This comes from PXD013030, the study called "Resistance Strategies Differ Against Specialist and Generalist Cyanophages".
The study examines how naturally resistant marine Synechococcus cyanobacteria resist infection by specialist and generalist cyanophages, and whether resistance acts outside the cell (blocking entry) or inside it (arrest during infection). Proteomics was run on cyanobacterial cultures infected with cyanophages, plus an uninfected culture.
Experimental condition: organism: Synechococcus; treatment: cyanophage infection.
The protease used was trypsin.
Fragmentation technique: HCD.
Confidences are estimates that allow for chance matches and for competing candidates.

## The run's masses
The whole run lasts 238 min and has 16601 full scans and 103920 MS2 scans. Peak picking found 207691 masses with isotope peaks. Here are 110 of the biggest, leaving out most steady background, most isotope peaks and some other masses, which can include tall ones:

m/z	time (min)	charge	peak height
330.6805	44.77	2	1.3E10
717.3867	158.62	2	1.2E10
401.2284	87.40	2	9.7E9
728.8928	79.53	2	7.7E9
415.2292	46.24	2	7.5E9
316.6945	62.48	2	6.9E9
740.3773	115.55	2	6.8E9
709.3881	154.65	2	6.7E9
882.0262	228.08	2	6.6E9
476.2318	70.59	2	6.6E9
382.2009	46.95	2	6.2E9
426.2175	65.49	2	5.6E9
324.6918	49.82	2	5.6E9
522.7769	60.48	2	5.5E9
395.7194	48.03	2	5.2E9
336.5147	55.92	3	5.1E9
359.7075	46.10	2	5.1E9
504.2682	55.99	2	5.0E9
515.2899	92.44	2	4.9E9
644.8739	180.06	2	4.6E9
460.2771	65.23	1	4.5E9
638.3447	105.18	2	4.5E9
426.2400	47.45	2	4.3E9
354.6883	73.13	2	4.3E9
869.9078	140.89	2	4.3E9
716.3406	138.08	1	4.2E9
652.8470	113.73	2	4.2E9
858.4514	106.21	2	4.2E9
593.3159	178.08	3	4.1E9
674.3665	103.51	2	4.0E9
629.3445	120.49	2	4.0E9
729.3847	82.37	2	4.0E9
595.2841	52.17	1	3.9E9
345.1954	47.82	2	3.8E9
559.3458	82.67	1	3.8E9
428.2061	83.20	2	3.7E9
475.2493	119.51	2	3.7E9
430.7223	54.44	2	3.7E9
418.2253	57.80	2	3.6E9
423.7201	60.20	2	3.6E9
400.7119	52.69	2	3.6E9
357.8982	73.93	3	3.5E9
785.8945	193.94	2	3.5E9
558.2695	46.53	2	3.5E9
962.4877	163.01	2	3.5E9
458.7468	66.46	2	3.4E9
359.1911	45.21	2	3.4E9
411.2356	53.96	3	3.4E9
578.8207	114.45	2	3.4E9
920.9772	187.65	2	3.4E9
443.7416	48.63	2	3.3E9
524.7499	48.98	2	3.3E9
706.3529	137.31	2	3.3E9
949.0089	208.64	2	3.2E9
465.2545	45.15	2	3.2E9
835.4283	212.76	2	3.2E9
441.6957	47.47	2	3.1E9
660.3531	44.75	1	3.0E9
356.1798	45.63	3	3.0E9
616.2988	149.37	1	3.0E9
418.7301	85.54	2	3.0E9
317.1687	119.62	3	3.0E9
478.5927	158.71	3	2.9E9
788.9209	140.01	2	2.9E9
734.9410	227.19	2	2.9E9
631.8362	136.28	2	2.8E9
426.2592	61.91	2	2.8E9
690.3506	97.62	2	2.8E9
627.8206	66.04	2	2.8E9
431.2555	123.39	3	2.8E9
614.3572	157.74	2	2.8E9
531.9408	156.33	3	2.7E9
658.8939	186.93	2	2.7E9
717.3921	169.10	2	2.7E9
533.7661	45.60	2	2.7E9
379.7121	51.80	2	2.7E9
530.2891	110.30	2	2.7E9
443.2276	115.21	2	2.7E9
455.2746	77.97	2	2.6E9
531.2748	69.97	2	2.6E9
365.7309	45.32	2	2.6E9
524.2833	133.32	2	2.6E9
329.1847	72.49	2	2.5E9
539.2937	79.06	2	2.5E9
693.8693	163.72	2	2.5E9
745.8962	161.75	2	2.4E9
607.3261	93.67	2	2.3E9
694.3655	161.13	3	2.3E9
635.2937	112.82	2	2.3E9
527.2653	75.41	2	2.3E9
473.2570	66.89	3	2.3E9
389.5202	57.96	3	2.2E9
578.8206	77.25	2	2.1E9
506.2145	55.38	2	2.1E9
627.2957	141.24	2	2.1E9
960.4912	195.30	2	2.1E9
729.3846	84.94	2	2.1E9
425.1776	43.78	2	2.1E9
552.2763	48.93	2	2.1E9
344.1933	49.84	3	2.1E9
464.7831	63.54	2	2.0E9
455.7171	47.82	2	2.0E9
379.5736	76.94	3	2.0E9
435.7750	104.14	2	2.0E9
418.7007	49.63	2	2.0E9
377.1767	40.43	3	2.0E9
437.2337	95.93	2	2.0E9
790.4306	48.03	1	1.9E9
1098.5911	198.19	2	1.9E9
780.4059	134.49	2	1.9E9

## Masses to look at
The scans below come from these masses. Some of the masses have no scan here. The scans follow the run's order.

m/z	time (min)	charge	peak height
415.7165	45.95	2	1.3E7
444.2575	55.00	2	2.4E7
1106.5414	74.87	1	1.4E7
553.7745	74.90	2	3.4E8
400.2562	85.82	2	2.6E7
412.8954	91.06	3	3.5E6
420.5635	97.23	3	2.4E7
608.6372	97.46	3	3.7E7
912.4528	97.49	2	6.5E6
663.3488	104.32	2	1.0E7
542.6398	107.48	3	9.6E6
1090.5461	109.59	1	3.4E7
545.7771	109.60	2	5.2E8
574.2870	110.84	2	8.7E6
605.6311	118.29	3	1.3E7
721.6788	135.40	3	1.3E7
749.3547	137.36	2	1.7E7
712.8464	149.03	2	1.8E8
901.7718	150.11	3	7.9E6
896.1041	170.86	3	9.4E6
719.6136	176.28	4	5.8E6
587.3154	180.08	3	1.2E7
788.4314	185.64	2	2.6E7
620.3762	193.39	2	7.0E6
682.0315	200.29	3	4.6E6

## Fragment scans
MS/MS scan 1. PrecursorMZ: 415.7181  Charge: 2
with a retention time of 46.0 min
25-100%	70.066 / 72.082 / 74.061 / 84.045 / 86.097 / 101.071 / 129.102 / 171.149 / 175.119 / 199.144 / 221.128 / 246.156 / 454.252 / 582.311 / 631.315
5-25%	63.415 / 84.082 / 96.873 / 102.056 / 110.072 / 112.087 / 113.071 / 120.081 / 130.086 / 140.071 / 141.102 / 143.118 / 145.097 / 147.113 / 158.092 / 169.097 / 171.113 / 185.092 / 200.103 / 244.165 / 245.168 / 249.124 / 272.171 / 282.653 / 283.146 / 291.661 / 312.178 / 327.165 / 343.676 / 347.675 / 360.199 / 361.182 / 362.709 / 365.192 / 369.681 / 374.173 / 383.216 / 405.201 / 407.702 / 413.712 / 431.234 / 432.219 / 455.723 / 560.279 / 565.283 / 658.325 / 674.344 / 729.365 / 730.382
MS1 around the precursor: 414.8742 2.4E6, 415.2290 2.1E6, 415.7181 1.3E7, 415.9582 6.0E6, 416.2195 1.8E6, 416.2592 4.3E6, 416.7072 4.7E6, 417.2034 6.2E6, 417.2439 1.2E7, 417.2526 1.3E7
Candidates: {"TFQAAHR": 0.99}
Fragment matches: 175.119 -> y1, 312.178 -> y2, 383.216 -> y3, 454.252 -> y4, 582.311 -> y5, 291.661 -> y5^2, 365.192 -> y6^2, 249.124 -> b2, 158.092 -> y1-NH3, 565.283 -> y5-NH3, 283.146 -> y5-NH3^2, 74.061 -> a1, 221.128 -> a2, 84.045 -> Imm-Q-NH3, 101.071 -> Imm-Q, 110.072 -> Imm-H, 112.087 -> Imm-R-NH3, 120.081 -> Imm-F
Looks chimeric with: VVAQADAR [z=2] - 199.144 -> b2, 246.156 -> y2, 361.182 -> y3, 432.219 -> y4, 560.279 -> y5, 631.315 -> y6, 730.382 -> y7

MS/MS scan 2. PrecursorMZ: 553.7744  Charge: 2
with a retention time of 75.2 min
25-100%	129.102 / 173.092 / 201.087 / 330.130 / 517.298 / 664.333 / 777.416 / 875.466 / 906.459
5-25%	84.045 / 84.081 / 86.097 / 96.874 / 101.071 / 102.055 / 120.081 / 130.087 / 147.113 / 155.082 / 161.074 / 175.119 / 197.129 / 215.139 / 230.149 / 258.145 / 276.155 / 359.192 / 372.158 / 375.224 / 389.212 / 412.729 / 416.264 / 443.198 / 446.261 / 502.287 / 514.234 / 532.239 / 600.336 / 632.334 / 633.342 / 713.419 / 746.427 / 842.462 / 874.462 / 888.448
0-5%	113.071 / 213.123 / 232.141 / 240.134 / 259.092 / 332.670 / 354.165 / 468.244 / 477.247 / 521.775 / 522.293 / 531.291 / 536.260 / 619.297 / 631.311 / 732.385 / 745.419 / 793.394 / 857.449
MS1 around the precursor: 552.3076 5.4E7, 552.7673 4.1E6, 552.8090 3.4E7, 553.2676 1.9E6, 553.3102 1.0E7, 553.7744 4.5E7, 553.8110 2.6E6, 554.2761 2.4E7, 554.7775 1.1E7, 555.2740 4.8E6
Candidates: {"AEELM[Oxidation]AAVEK": 0.99}
Fragment matches: 147.113 -> y1, 276.155 -> y2, 375.224 -> y3, 446.261 -> y4, 517.298 -> y5, 664.333 -> y6, 332.670 -> y6^2, 777.416 -> y7, 389.212 -> y7^2, 906.459 -> y8, 201.087 -> b2, 330.130 -> b3, 129.102 -> y1-H2O, 130.087 -> y1-NH3, 258.145 -> y2-H2O, 600.336 -> y6-CH4SO, 713.419 -> y7-CH4SO, 842.462 -> y8-CH4SO, 888.448 -> y8-H2O, 173.092 -> a2, 521.775 -> precursor-CH4SO^2, 259.092 -> internal EE, 84.045 -> Imm-E-H2O, 84.081 -> Imm-K-NH3, 86.097 -> Imm-L/I, 102.055 -> Imm-E
Looks chimeric with: TKEITDALGR [z=2] - 175.119 -> y1, 230.149 -> b2, 232.141 -> y2, 359.192 -> b3, 416.264 -> y4, 531.291 -> y5, 632.334 -> y6, 745.419 -> y7, 874.462 -> y8

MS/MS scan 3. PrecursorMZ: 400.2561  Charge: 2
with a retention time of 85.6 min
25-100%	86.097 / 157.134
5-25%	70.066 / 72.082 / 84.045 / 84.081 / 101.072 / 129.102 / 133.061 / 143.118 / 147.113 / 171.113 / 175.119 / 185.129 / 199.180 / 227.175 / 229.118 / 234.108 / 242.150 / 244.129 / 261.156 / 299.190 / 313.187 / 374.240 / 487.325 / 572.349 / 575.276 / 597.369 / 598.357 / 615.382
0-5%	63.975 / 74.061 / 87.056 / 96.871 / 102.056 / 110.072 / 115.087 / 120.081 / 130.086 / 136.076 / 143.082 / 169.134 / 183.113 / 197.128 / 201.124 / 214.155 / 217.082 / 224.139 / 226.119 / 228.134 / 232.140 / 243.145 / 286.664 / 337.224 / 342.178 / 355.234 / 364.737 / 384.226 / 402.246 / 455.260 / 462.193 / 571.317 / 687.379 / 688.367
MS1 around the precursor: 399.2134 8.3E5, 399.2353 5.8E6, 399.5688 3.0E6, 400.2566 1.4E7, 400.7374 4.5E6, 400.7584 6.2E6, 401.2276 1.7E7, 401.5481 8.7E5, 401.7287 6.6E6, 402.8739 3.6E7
Candidates: {"AIQLINK": 0.99}
Fragment matches: 147.113 -> y1, 261.156 -> y2, 374.240 -> y3, 487.325 -> y4, 615.382 -> y5, 364.737 -> y6^2, 185.129 -> b2, 313.187 -> b3, 129.102 -> y1-H2O, 130.086 -> y1-NH3, 243.145 -> y2-H2O, 244.129 -> y2-NH3, 598.357 -> y5-NH3, 157.134 -> a2, 199.180 -> internal LI-CO, 214.155 -> internal IQ-CO, 227.175 -> internal LI, 228.134 -> internal IN, 242.150 -> internal IQ, 355.234 -> internal IQL, 84.045 -> Imm-Q-NH3, 84.081 -> Imm-K-NH3, 86.097 -> Imm-L/I, 87.056 -> Imm-N, 101.072 -> Imm-Q

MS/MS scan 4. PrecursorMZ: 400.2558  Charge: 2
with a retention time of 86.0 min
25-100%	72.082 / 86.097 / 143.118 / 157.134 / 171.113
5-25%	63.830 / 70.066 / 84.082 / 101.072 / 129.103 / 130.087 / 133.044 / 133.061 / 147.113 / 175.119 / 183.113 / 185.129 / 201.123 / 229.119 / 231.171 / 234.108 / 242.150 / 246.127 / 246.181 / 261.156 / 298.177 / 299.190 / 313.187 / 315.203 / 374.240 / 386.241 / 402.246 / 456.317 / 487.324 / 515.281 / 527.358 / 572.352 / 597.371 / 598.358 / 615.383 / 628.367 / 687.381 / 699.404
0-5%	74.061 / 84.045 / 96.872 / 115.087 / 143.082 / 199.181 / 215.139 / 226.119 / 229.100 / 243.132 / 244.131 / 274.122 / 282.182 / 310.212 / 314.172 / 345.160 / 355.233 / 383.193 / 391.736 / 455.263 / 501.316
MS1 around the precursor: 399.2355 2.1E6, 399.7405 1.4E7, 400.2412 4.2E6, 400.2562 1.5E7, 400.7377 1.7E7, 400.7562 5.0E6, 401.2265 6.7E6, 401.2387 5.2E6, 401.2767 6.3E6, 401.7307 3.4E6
Same precursor as scan 3 and at about the same time. Recurring here: scan 3's b2, b3, y1, y2, y3, y4 and y5.
Candidates: {"AIQLINK": 0.99}
Fragment matches: 147.113 -> y1, 261.156 -> y2, 374.240 -> y3, 487.324 -> y4, 615.383 -> y5, 185.129 -> b2, 313.187 -> b3, 129.103 -> y1-H2O, 130.087 -> y1-NH3, 244.131 -> y2-NH3, 598.358 -> y5-NH3, 157.134 -> a2, 355.233 -> internal IQL, 84.045 -> Imm-Q-NH3, 84.082 -> Imm-K-NH3, 86.097 -> Imm-L/I, 101.072 -> Imm-Q

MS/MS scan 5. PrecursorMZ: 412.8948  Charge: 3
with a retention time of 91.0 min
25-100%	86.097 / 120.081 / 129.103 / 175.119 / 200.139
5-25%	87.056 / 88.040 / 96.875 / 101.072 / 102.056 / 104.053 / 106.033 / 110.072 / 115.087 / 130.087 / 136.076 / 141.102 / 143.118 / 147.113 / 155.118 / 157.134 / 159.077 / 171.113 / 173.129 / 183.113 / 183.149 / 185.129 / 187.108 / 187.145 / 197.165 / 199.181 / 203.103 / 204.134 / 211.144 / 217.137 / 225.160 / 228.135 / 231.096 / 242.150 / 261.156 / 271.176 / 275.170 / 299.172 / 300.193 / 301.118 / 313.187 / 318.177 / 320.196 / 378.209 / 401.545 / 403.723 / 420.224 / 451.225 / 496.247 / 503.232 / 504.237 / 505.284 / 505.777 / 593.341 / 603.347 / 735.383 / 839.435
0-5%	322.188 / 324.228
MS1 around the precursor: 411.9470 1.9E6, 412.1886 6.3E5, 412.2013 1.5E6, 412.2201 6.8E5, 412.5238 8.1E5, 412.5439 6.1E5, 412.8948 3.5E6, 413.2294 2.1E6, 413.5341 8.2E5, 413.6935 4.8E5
Candidates: {"NIGIAAH[Carbamidomethyl]IDAGK": 0.30, "NIGIAAHID[Carbamidomethyl]AGK": 0.05}
The site of the modification is ambiguous.
Fragment matches for the leading candidate: 147.113 -> y1, 204.134 -> y2, 275.170 -> y3, 839.435 -> y8, 420.224 -> y8^2, 318.177 -> y9^3, 505.284 -> y10^2, 228.135 -> b2, 129.103 -> y1-H2O, 130.087 -> y1-NH3, 187.108 -> y2-NH3, 87.056 -> a1, 200.139 -> a2, 242.150 -> internal GIA, 313.187 -> internal GIAA, 86.097 -> Imm-L/I, 88.040 -> Imm-D, 110.072 -> Imm-H

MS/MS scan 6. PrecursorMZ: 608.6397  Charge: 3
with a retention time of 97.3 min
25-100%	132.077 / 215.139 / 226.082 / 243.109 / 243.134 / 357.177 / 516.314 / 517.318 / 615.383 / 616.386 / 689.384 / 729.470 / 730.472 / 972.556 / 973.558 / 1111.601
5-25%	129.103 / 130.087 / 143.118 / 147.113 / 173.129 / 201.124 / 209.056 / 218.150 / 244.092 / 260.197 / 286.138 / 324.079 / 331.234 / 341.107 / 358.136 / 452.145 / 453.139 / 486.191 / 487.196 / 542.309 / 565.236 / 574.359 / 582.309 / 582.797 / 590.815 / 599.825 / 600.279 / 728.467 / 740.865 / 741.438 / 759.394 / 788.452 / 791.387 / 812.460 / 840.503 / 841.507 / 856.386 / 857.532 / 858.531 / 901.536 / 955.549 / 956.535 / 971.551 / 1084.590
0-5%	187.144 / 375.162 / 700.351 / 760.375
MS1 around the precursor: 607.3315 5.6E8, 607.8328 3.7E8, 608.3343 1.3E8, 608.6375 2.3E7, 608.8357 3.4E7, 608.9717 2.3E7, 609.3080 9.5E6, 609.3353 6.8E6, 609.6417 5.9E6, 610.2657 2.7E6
Candidates: {"IETTDDTM[Oxidation]LVN[Deamidated]GKEIK": 0.99}
Fragment matches: 147.113 -> y1, 260.197 -> y2, 574.359 -> y5, 689.384 -> y6, 788.452 -> y7, 901.536 -> y8, 740.865 -> y13^2, 791.387 -> y14^2, 243.134 -> b2, 129.103 -> y1-H2O, 130.087 -> y1-NH3, 759.394 -> y14-CH4SO^2, 215.139 -> a2

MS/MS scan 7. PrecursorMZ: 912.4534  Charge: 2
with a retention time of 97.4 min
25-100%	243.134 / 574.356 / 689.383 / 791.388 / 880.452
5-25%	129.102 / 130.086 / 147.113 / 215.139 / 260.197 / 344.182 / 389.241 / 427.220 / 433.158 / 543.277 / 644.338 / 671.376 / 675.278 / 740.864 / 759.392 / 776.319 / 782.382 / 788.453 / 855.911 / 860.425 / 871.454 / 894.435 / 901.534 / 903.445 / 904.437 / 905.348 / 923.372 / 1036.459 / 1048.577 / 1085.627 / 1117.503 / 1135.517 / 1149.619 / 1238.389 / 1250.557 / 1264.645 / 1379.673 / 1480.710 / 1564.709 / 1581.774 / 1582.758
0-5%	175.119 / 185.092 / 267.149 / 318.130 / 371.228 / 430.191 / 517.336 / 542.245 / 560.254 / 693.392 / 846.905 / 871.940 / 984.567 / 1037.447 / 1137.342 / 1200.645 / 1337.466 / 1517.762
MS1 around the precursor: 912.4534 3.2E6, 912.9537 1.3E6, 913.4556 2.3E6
Same neutral mass as scan 6, at another charge and at about the same time. Recurring here: that scan's y1, y2, y5, y6, y7, y8, y13^2 and y14^2.
Candidates: {"IETTDDTM[Oxidation]LVN[Deamidated]GKEIK": 0.99}
Fragment matches: 147.113 -> y1, 260.197 -> y2, 389.241 -> y3, 517.336 -> y4, 574.356 -> y5, 689.383 -> y6, 788.453 -> y7, 901.534 -> y8, 1048.577 -> y9, 1149.619 -> y10, 1264.645 -> y11, 1379.673 -> y12, 1480.710 -> y13, 740.864 -> y13^2, 1581.774 -> y14, 791.388 -> y14^2, 855.911 -> y15^2, 243.134 -> b2, 344.182 -> b3, 560.254 -> b5, 675.278 -> b6, 923.372 -> b8, 1036.459 -> b9, 1135.517 -> b10, 1250.557 -> b11, 1564.709 -> b14, 129.102 -> y1-H2O, 130.086 -> y1-NH3, 371.228 -> y3-H2O, 671.376 -> y6-H2O, 984.567 -> y9-CH4SO, 1085.627 -> y10-CH4SO, 1200.645 -> y11-CH4SO, 1517.762 -> y14-CH4SO, 759.392 -> y14-CH4SO^2, 782.382 -> y14-H2O^2, 846.905 -> y15-H2O^2, 427.220 -> b4-H2O, 542.245 -> b5-H2O, 905.348 -> b8-H2O, 1117.503 -> b10-H2O, 215.139 -> a2, 880.452 -> precursor-CH4SO^2, 903.445 -> precursor-H2O^2, 318.130 -> internal TTD, 430.191 -> internal N[Deamidated]GKE, 433.158 -> internal TTDD

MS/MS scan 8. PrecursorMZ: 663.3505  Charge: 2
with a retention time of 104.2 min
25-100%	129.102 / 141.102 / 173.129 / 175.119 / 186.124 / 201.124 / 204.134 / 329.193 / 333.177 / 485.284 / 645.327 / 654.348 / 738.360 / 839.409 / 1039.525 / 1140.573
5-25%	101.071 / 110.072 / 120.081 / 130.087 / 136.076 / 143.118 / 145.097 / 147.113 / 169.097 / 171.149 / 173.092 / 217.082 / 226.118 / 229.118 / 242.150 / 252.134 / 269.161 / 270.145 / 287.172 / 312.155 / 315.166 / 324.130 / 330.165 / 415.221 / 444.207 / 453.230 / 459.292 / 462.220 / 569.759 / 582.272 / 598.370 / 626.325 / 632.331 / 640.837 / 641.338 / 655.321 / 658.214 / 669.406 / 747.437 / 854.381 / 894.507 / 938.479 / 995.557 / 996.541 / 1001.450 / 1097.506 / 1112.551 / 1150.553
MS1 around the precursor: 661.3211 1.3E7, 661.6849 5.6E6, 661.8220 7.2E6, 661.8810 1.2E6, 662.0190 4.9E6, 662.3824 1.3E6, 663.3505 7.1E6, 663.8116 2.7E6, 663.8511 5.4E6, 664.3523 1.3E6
Candidates: {"[Carbamidomethyl]-KTTVTGVEMFR": 0.55, "K[Carbamidomethyl]TTVTGVEMFR": 0.30}
The site of the modification is ambiguous.
Fragment matches for the leading candidate: 175.119 -> y1, 453.230 -> y3, 582.272 -> y4, 738.360 -> y6, 839.409 -> y7, 938.479 -> y8, 1039.525 -> y9, 1140.573 -> y10, 186.124 -> b1, 287.172 -> b2, 269.161 -> b2-H2O, 270.145 -> b2-NH3, 654.348 -> precursor-H2O^2, 120.081 -> Imm-F

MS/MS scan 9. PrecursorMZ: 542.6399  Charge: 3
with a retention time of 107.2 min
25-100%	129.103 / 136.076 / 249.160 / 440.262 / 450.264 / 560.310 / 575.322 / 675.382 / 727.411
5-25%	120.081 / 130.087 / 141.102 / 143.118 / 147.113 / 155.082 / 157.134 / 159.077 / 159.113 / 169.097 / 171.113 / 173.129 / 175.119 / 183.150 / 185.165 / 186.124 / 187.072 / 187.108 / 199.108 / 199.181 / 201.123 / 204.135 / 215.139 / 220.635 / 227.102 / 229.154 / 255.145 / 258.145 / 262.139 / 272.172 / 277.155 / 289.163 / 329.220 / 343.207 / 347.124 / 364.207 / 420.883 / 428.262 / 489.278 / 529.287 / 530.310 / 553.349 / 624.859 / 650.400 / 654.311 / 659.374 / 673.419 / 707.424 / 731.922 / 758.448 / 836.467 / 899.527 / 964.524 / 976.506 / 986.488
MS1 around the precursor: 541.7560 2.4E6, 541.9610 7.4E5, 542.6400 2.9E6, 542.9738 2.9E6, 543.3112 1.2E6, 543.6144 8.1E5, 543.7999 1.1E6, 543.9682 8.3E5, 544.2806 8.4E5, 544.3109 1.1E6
Candidates: {"YLTVK[Carbamidomethyl]QEGPLPAPR": 0.90}
Fragment matches: 175.119 -> y1, 272.172 -> y2, 343.207 -> y3, 440.262 -> y4, 220.635 -> y4^2, 553.349 -> y5, 650.400 -> y6, 707.424 -> y7, 836.467 -> y8, 964.524 -> y9, 575.322 -> y10^2, 624.859 -> y11^2, 675.382 -> y12^2, 731.922 -> y13^2, 277.155 -> b2, 976.506 -> b8, 255.145 -> y2-NH3, 249.160 -> a2, 141.102 -> internal PA-CO, 155.082 -> internal GP, 159.077 -> internal EG-CO, 169.097 -> internal PA, 173.129 -> internal TV-CO, 187.072 -> internal EG, 201.123 -> internal TV, 215.139 -> internal LT, 136.076 -> Imm-Y

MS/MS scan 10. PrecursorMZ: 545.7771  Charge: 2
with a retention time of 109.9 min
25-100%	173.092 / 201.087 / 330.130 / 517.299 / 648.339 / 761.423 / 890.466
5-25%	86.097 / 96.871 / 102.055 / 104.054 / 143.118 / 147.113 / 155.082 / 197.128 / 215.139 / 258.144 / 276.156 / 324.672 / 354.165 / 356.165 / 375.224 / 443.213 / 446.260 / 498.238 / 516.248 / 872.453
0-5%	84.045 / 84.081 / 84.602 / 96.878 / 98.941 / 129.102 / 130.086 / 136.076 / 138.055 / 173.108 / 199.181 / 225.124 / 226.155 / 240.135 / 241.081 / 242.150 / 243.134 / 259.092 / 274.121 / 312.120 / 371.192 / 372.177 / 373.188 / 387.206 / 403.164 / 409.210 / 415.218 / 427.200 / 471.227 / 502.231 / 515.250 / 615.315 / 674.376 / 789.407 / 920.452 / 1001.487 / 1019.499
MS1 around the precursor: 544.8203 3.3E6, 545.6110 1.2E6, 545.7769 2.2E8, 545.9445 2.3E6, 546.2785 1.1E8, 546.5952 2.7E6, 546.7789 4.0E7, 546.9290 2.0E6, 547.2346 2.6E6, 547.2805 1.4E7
Relative to scan 2, this peptide measures about 15.99 Da lighter. Shared peaks include scan 2's b2, b3, y1, y2, y3, y4 and y5. Shifted by that mass, divided by the ion's charge: that scan's y6 to 648.339, y6^2 to 324.672, y7 to 761.423, y8 to 890.466.
Candidates: {"AEELMAAVEK": 0.99}
Fragment matches: 147.113 -> y1, 276.156 -> y2, 375.224 -> y3, 446.260 -> y4, 517.299 -> y5, 648.339 -> y6, 324.672 -> y6^2, 761.423 -> y7, 890.466 -> y8, 1019.499 -> y9, 201.087 -> b2, 330.130 -> b3, 443.213 -> b4, 129.102 -> y1-H2O, 130.086 -> y1-NH3, 258.144 -> y2-H2O, 872.453 -> y8-H2O, 312.120 -> b3-H2O, 173.092 -> a2, 415.218 -> a4, 215.139 -> internal EL-CO, 225.124 -> internal EL-H2O, 241.081 -> internal EE-H2O, 242.150 -> internal AAV, 243.134 -> internal EL, 259.092 -> internal EE, 274.121 -> internal MAA, 354.165 -> internal EEL-H2O, 371.192 -> internal AAVE, 372.177 -> internal EEL, 373.188 -> internal MAAV, 387.206 -> internal LMAA, 84.045 -> Imm-E-H2O, 84.081 -> Imm-K-NH3, 86.097 -> Imm-L/I, 102.055 -> Imm-E, 104.054 -> Imm-M

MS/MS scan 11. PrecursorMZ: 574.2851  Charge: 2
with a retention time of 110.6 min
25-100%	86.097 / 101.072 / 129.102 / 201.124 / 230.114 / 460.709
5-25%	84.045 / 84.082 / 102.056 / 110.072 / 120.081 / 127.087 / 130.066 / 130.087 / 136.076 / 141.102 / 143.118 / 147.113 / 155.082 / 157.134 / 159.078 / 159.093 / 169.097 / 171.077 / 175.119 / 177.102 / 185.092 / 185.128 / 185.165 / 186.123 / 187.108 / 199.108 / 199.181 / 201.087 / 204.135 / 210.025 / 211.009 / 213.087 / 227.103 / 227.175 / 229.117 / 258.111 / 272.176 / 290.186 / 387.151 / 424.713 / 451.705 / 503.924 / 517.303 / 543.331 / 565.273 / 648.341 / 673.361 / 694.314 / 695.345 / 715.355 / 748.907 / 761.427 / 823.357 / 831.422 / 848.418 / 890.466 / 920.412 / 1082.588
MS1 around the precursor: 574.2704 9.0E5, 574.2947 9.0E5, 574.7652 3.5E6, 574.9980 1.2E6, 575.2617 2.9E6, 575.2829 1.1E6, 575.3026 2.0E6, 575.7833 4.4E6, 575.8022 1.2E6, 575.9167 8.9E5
Against scan 10, this peptide measures about 57.02 Da heavier. Recurring here: scan 10's y1, y5, y6, y7 and y8. Shifted by that mass: that scan's b2 to 258.111, b3 to 387.151.
Candidates: {"[Carbamidomethyl]-AEELMAAVEK": 0.55, "AE[Carbamidomethyl]ELMAAVEK": 0.15}
The site of the modification is ambiguous.
Fragment matches for the leading candidate: 147.113 -> y1, 517.303 -> y5, 648.341 -> y6, 761.427 -> y7, 890.466 -> y8, 258.111 -> b2, 387.151 -> b3, 129.102 -> y1-H2O, 130.087 -> y1-NH3, 101.072 -> a1, 230.114 -> a2, 565.273 -> precursor-H2O^2, 84.045 -> Imm-E-H2O, 84.082 -> Imm-K-NH3, 86.097 -> Imm-L/I, 102.056 -> Imm-E

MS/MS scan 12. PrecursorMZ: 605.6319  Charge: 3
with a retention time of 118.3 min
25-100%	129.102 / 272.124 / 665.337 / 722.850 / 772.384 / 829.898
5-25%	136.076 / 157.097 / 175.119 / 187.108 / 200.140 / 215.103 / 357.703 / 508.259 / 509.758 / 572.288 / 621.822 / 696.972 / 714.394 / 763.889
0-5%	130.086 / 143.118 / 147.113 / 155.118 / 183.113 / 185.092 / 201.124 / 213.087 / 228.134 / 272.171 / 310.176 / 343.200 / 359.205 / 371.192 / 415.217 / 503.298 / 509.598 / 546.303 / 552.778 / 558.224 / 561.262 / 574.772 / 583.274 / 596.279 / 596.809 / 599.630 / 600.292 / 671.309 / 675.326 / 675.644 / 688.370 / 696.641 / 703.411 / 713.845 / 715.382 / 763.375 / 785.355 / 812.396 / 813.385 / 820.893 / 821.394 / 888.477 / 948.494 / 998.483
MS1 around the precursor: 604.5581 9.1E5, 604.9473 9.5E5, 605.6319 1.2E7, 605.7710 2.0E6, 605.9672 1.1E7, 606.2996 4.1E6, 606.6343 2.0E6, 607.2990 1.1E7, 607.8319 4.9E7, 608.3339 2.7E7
Candidates: {"GVDVDSVQWDAQRPSR": 0.99}
Fragment matches: 175.119 -> y1, 359.205 -> y3, 714.394 -> y6, 357.703 -> y6^2, 415.217 -> y7^2, 508.259 -> y8^2, 572.288 -> y9^2, 621.822 -> y10^2, 665.337 -> y11^2, 722.850 -> y12^2, 772.384 -> y13^2, 829.898 -> y14^2, 157.097 -> b2, 272.124 -> b3, 371.192 -> b4, 820.893 -> b15^2, 812.396 -> y7-NH3, 998.483 -> y8-NH3, 713.845 -> y12-H2O^2, 763.375 -> y13-H2O^2, 129.102 -> a2, 343.200 -> a4, 599.630 -> precursor-H2O^3, 185.092 -> internal PS, 187.108 -> internal SV, 200.140 -> internal VQ-CO, 215.103 -> internal VD, 228.134 -> internal VQ, 821.394 -> b15^2 13C

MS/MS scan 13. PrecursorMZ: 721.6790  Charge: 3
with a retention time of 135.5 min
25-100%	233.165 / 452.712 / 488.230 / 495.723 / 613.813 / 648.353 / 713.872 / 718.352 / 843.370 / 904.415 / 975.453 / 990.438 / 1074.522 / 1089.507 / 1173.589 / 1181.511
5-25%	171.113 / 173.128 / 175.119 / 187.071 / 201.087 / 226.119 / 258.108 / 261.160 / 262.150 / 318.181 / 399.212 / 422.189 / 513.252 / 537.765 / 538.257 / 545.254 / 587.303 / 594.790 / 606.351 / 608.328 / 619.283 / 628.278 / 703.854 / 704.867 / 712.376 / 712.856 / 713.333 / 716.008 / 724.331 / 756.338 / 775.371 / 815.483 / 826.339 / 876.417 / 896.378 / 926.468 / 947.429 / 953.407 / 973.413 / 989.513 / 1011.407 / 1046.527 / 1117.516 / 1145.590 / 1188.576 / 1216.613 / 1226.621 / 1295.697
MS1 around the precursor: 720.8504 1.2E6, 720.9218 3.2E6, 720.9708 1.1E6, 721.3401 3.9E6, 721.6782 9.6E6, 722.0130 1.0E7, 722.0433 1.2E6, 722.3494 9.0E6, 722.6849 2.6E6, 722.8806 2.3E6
Candidates: {"RFDEAVGEAVVFSQDNHSR": 0.99}
Fragment matches: 175.119 -> y1, 262.150 -> y2, 399.212 -> y3, 513.252 -> y4, 628.278 -> y5, 756.338 -> y6, 843.370 -> y7, 422.189 -> y7^2, 990.438 -> y8, 495.723 -> y8^2, 1089.507 -> y9, 545.254 -> y9^2, 1188.576 -> y10, 594.790 -> y10^2, 619.283 -> b5, 718.352 -> b6, 775.371 -> b7, 904.415 -> b8, 452.712 -> b8^2, 975.453 -> b9, 488.230 -> b9^2, 1074.522 -> b10, 537.765 -> b10^2, 1173.589 -> b11, 587.303 -> b11^2, 826.339 -> y7-NH3, 973.413 -> y8-NH3, 876.417 -> a8, 1046.527 -> a10, 1145.590 -> a11, 716.008 -> precursor-NH3^3, 171.113 -> internal AV, 187.071 -> internal GE, 201.087 -> internal EA, 258.108 -> internal GEA

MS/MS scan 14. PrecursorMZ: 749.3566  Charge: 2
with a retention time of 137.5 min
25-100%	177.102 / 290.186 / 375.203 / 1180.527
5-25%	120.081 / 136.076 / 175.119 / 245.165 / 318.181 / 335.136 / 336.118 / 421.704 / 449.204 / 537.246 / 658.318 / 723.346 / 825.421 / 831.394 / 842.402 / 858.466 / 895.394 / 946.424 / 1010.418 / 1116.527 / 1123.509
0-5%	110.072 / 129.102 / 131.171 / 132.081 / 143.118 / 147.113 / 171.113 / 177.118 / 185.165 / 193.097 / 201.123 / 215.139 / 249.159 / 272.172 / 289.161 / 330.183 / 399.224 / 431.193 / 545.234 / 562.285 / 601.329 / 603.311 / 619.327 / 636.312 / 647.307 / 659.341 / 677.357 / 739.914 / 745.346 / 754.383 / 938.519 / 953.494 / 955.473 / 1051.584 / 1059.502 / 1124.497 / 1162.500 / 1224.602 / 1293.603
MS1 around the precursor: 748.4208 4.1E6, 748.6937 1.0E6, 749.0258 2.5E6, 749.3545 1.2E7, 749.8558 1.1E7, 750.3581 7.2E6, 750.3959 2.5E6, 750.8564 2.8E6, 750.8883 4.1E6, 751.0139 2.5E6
Candidates: {"[Carbamidomethyl]-FIGLDGDSVTM[Oxidation]NR": 0.85}
Fragment matches: 175.119 -> y1, 289.161 -> y2, 537.246 -> y4, 636.312 -> y5, 723.346 -> y6, 895.394 -> y8, 1010.418 -> y9, 1123.509 -> y10, 1180.527 -> y11, 1293.603 -> y12, 647.307 -> y12^2, 318.181 -> b2, 375.203 -> b3, 603.311 -> b5, 831.394 -> y8-CH4SO, 946.424 -> y9-CH4SO, 1059.502 -> y10-CH4SO, 1116.527 -> y11-CH4SO, 177.102 -> a1, 290.186 -> a2, 143.118 -> internal IG-CO, 171.113 -> internal IG, 201.123 -> internal VT, 399.224 -> internal IGLD, 120.081 -> Imm-F

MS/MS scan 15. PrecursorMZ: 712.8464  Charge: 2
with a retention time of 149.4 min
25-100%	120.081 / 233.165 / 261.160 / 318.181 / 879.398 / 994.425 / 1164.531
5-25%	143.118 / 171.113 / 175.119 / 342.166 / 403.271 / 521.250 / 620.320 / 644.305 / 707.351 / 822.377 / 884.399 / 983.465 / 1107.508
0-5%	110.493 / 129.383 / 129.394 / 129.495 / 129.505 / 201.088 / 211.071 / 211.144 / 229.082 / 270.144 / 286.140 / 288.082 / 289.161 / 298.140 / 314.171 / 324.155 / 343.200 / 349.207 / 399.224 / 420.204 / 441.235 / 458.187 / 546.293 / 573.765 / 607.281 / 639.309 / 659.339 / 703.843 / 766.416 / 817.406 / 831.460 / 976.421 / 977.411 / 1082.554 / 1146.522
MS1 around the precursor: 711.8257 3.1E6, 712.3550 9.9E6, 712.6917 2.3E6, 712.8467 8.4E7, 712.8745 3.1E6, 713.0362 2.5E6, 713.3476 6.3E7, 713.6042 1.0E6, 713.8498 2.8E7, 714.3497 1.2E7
Against scan 14, this peptide measures about 73.02 Da lighter. Recurring here: scan 14's y1 and y2. Moved by the same mass: that scan's y8 to 822.377 (y7 here), y11 to 1107.508 (y10 here).
Candidates: {"FIGLDGDSVTMNR": 0.99}
Fragment matches: 175.119 -> y1, 289.161 -> y2, 420.204 -> y3, 521.250 -> y4, 620.320 -> y5, 707.351 -> y6, 822.377 -> y7, 879.398 -> y8, 994.425 -> y9, 1107.508 -> y10, 1164.531 -> y11, 639.309 -> y12^2, 261.160 -> b2, 318.181 -> b3, 546.293 -> b5, 976.421 -> y9-H2O, 1146.522 -> y11-H2O, 573.765 -> y11-H2O^2, 233.165 -> a2, 703.843 -> precursor-H2O^2, 143.118 -> internal IG-CO, 171.113 -> internal IG, 286.140 -> internal GLD, 288.082 -> internal DGD, 399.224 -> internal IGLD, 120.081 -> Imm-F

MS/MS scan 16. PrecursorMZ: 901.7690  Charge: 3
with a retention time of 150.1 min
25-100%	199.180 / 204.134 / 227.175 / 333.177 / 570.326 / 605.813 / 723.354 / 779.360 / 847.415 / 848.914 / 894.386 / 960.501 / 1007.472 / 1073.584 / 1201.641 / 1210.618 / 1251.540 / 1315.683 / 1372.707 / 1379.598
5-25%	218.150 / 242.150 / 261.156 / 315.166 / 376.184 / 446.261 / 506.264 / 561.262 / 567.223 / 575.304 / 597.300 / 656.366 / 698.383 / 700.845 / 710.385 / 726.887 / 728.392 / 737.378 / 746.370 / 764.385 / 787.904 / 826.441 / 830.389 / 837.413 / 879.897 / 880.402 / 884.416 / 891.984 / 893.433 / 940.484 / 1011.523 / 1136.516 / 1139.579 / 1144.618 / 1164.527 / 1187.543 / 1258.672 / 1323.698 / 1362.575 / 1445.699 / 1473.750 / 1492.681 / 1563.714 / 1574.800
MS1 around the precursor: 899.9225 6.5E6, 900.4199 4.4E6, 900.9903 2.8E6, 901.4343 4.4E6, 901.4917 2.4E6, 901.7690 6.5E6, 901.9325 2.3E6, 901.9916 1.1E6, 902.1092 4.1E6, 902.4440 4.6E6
Candidates: {"KAQEIQQNAQALQDELDGM[Oxidation]EIEGK selected as M+1": 0.90}
Fragment matches: 204.134 -> y2, 333.177 -> y3, 446.261 -> y4, 575.304 -> y5, 779.360 -> y7, 894.386 -> y8, 1007.472 -> y9, 1136.516 -> y10, 1251.540 -> y11, 1379.598 -> y12, 1492.681 -> y13, 1563.714 -> y14, 570.326 -> b5, 698.383 -> b6, 826.441 -> b7, 940.484 -> b8, 1011.523 -> b9, 506.264 -> b9^2, 1139.579 -> b10, 1210.618 -> b11, 605.813 -> b11^2, 1323.698 -> b12, 315.166 -> y3-H2O, 830.389 -> y8-CH4SO, 1187.543 -> y11-CH4SO, 1362.575 -> y12-NH3, 597.300 -> b11-NH3^2, 242.150 -> internal IQ

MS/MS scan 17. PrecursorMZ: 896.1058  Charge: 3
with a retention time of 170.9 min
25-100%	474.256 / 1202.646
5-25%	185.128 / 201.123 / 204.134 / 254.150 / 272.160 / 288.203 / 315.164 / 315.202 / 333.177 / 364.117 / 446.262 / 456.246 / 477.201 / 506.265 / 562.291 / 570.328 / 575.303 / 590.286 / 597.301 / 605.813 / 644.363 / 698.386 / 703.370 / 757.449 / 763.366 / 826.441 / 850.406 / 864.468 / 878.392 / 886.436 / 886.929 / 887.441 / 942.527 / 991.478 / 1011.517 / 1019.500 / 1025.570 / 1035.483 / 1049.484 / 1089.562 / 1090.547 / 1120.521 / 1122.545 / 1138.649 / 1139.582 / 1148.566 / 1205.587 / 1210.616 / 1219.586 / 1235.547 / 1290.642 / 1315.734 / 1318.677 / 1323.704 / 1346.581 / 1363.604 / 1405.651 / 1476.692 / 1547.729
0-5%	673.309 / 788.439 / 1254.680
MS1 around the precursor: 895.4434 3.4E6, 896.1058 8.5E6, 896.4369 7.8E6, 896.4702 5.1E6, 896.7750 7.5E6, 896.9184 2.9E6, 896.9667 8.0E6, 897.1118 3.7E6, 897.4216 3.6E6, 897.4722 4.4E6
Candidates: {"KAQEIQQNAQALQDELDGMEIEGK": 0.99}
Fragment matches: 204.134 -> y2, 333.177 -> y3, 446.262 -> y4, 575.303 -> y5, 763.366 -> y7, 878.392 -> y8, 991.478 -> y9, 1120.521 -> y10, 1235.547 -> y11, 1363.604 -> y12, 1476.692 -> y13, 1547.729 -> y14, 570.328 -> b5, 698.386 -> b6, 826.441 -> b7, 1011.517 -> b9, 506.265 -> b9^2, 1139.582 -> b10, 1210.616 -> b11, 605.813 -> b11^2, 1323.704 -> b12, 315.164 -> y3-H2O, 1346.581 -> y12-NH3, 1122.545 -> b10-NH3, 597.301 -> b11-NH3^2
Looks chimeric with: SEM[Oxidation]LLLM[Oxidation]GQLGIPTEK [z=2] - 364.117 -> b3, 474.256 -> y4, 477.201 -> b4, 590.286 -> b5, 644.363 -> y6, 703.370 -> b6, 757.449 -> y7, 850.406 -> b7, 942.527 -> y9, 1035.483 -> b9, 1089.562 -> y10, 1148.566 -> b10, 1202.646 -> y11, 1205.587 -> b11, 1315.734 -> y12, 1318.677 -> b12

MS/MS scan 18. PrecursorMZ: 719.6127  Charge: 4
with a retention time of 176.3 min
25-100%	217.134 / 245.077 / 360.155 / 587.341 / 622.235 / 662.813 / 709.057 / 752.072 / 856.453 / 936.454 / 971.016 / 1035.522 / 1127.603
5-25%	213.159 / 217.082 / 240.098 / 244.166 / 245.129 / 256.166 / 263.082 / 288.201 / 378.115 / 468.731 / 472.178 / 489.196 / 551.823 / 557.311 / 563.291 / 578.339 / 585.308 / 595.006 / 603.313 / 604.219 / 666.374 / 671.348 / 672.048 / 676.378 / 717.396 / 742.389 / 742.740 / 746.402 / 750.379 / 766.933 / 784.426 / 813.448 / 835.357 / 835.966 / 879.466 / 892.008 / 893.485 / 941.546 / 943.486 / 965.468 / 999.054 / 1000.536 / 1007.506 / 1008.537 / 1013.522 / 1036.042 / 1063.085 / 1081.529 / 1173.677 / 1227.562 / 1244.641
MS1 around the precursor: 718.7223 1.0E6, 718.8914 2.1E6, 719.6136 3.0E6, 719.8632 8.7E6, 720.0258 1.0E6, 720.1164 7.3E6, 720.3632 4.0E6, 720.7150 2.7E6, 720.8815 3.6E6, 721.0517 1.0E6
Candidates: {"ALAIHRPELTAPYVHLVDQEPFDED": 0.99}
Fragment matches: 378.115 -> y3, 622.235 -> y5, 256.166 -> b3, 551.823 -> b10^2, 1173.677 -> b11, 587.341 -> b11^2, 717.396 -> b13^2, 766.933 -> b14^2, 557.311 -> b15^3, 892.008 -> b16^2, 595.006 -> b16^3, 941.546 -> b17^2, 999.054 -> b18^2, 666.374 -> b18^3, 1063.085 -> b19^2, 709.057 -> b19^3, 1127.603 -> b20^2, 752.072 -> b20^3, 784.426 -> b21^3, 245.077 -> y2-H2O, 578.339 -> b11-H2O^2, 213.159 -> internal LV, 217.134 -> internal PF-CO, 245.129 -> internal PF, 360.155 -> internal PFD, 489.196 -> internal EPFD

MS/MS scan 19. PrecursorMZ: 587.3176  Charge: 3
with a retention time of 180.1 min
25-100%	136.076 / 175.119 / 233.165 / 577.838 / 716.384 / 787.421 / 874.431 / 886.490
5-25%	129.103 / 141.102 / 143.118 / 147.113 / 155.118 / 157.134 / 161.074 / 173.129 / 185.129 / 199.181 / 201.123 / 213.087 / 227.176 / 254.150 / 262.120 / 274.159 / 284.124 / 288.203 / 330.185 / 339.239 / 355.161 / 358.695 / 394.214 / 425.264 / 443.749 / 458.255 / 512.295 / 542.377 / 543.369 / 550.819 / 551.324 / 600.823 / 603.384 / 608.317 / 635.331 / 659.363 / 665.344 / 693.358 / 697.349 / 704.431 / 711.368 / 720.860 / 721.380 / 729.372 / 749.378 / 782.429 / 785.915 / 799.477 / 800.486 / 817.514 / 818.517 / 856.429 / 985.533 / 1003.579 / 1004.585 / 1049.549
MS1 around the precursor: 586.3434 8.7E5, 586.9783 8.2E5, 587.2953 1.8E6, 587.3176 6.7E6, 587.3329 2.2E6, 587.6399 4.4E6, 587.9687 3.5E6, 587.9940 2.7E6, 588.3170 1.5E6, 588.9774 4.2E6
Candidates: not identified

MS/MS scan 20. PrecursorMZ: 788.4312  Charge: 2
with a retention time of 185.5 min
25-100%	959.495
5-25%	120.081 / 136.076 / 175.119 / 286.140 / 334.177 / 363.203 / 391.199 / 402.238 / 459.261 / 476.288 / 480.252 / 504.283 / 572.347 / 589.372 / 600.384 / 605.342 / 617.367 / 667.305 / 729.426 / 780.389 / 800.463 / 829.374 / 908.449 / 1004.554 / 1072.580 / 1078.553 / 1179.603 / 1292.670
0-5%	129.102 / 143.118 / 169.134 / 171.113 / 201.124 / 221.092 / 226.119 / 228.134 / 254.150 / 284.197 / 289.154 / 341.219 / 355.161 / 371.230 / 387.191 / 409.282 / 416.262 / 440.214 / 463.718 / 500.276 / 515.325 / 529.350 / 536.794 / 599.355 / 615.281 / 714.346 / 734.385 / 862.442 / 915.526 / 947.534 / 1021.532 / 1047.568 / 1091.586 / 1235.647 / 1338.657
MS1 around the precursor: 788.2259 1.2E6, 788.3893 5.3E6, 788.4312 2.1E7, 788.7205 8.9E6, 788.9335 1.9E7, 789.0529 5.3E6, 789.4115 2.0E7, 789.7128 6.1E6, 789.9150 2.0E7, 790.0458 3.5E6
Candidates: {"LGLGYLPQEPSVFR": 0.99}
Fragment matches: 175.119 -> y1, 605.342 -> y5, 734.385 -> y6, 862.442 -> y7, 959.495 -> y8, 480.252 -> y8^2, 1072.580 -> y9, 536.794 -> y9^2, 1235.647 -> y10, 1292.670 -> y11, 171.113 -> b2, 284.197 -> b3, 341.219 -> b4, 504.283 -> b5, 617.367 -> b6, 599.355 -> b6-H2O, 143.118 -> a2, 476.288 -> a5, 589.372 -> a6, 221.092 -> internal GY, 226.119 -> internal PQ, 228.134 -> internal GLG, 334.177 -> internal LGY, 355.161 -> internal PQE, 391.199 -> internal GLGY, 120.081 -> Imm-F, 136.076 -> Imm-Y
Looks chimeric with: GLDLTGLQIAEEYR [z=2] - 286.140 -> b3, 500.276 -> b5, 667.305 -> y5, 780.389 -> y6, 908.449 -> y7, 1021.532 -> y8, 1078.553 -> y9, 1179.603 -> y10

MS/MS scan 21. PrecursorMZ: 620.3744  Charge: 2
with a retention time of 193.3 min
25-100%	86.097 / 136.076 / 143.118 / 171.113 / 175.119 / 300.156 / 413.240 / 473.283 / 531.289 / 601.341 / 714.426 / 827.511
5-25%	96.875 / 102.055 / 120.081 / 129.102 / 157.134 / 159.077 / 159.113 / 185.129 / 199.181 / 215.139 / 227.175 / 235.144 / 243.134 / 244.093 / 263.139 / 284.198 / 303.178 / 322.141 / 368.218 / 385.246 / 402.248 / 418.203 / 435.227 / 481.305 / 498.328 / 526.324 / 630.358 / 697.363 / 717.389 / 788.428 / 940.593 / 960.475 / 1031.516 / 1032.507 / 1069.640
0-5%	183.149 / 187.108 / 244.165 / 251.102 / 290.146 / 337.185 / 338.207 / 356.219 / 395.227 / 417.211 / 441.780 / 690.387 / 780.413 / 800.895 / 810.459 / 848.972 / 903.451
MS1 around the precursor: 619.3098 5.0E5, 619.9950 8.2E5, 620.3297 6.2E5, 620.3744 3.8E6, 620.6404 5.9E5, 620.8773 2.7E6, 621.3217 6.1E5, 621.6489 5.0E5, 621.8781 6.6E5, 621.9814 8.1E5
Candidates: {"GLELILQAVQR": 0.99}
Fragment matches: 175.119 -> y1, 303.178 -> y2, 402.248 -> y3, 473.283 -> y4, 601.341 -> y5, 714.426 -> y6, 827.511 -> y7, 940.593 -> y8, 1069.640 -> y9, 171.113 -> b2, 300.156 -> b3, 413.240 -> b4, 526.324 -> b5, 395.227 -> b4-H2O, 143.118 -> a2, 385.246 -> a4, 498.328 -> a5, 199.181 -> internal LI-CO, 215.139 -> internal LE-CO, 227.175 -> internal LI, 243.134 -> internal LE, 338.207 -> internal LEL-H2O, 356.219 -> internal LEL, 86.097 -> Imm-L/I, 102.055 -> Imm-E

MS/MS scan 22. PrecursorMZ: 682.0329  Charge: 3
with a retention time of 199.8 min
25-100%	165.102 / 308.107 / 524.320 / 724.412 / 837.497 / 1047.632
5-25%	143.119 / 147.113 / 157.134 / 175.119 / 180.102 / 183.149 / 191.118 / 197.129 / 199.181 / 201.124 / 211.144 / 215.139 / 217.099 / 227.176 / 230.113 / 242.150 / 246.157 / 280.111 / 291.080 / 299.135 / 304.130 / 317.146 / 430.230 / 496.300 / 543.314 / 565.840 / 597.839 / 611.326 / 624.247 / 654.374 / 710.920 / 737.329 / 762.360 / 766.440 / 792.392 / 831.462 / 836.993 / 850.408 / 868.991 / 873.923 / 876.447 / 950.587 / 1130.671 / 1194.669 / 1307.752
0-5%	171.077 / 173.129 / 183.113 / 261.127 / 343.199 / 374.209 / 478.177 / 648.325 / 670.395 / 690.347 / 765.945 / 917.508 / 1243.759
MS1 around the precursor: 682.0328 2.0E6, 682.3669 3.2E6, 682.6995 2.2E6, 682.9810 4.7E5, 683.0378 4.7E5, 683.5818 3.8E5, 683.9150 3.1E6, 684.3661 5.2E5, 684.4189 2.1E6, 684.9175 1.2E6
Candidates: {"FC[Carbamidomethyl]STQLLM[Oxidation]PLLIDHLAR": 0.99}
Fragment matches: 175.119 -> y1, 246.157 -> y2, 496.300 -> y4, 611.326 -> y5, 724.412 -> y6, 837.497 -> y7, 950.587 -> y8, 1047.632 -> y9, 524.320 -> y9^2, 1194.669 -> y10, 597.839 -> y10^2, 1307.752 -> y11, 654.374 -> y11^2, 710.920 -> y12^2, 868.991 -> y15^2, 308.107 -> b2, 624.247 -> b5, 737.329 -> b6, 850.408 -> b7, 1130.671 -> y10-CH4SO, 565.840 -> y10-CH4SO^2, 1243.759 -> y11-CH4SO, 765.945 -> y13-H2O^2, 766.440 -> y13-NH3^2, 836.993 -> y15-CH4SO^2, 478.177 -> b4-H2O, 280.111 -> a2, 183.149 -> internal PL-CO, 199.181 -> internal LL-CO, 211.144 -> internal PL, 227.176 -> internal LL, 230.113 -> internal TQ, 242.150 -> internal QL, 261.127 -> internal LM[Oxidation], 299.135 -> internal STQ-H2O, 317.146 -> internal STQ, 343.199 -> internal TQL, 374.209 -> internal LLM[Oxidation], 430.230 -> internal STQL

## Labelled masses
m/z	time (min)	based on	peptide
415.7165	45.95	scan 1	TFQAAHR
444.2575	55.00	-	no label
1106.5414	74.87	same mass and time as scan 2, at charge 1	AEELM[Oxidation]AAVEK
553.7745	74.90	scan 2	AEELM[Oxidation]AAVEK
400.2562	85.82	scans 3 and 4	AIQLINK
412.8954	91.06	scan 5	NIGIAAH[Carbamidomethyl]IDAGK (only a guess)
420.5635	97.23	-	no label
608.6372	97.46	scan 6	IETTDDTM[Oxidation]LVN[Deamidated]GKEIK
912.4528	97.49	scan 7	IETTDDTM[Oxidation]LVN[Deamidated]GKEIK
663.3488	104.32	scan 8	[Carbamidomethyl]-KTTVTGVEMFR (site uncertain)
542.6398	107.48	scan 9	YLTVK[Carbamidomethyl]QEGPLPAPR
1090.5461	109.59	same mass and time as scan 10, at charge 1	AEELMAAVEK
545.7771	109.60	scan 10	AEELMAAVEK
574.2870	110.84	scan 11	[Carbamidomethyl]-AEELMAAVEK (uncertain)
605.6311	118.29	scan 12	GVDVDSVQWDAQRPSR
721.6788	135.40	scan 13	RFDEAVGEAVVFSQDNHSR
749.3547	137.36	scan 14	[Carbamidomethyl]-FIGLDGDSVTM[Oxidation]NR
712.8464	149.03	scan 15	FIGLDGDSVTMNR
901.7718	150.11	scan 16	KAQEIQQNAQALQDELDGM[Oxidation]EIEGK selected as M+1
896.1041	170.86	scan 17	KAQEIQQNAQALQDELDGMEIEGK
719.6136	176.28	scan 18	ALAIHRPELTAPYVHLVDQEPFDED
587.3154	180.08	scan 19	no label
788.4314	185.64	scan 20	LGLGYLPQEPSVFR
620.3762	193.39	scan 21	GLELILQAVQR
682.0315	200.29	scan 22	FC[Carbamidomethyl]STQLLM[Oxidation]PLLIDHLAR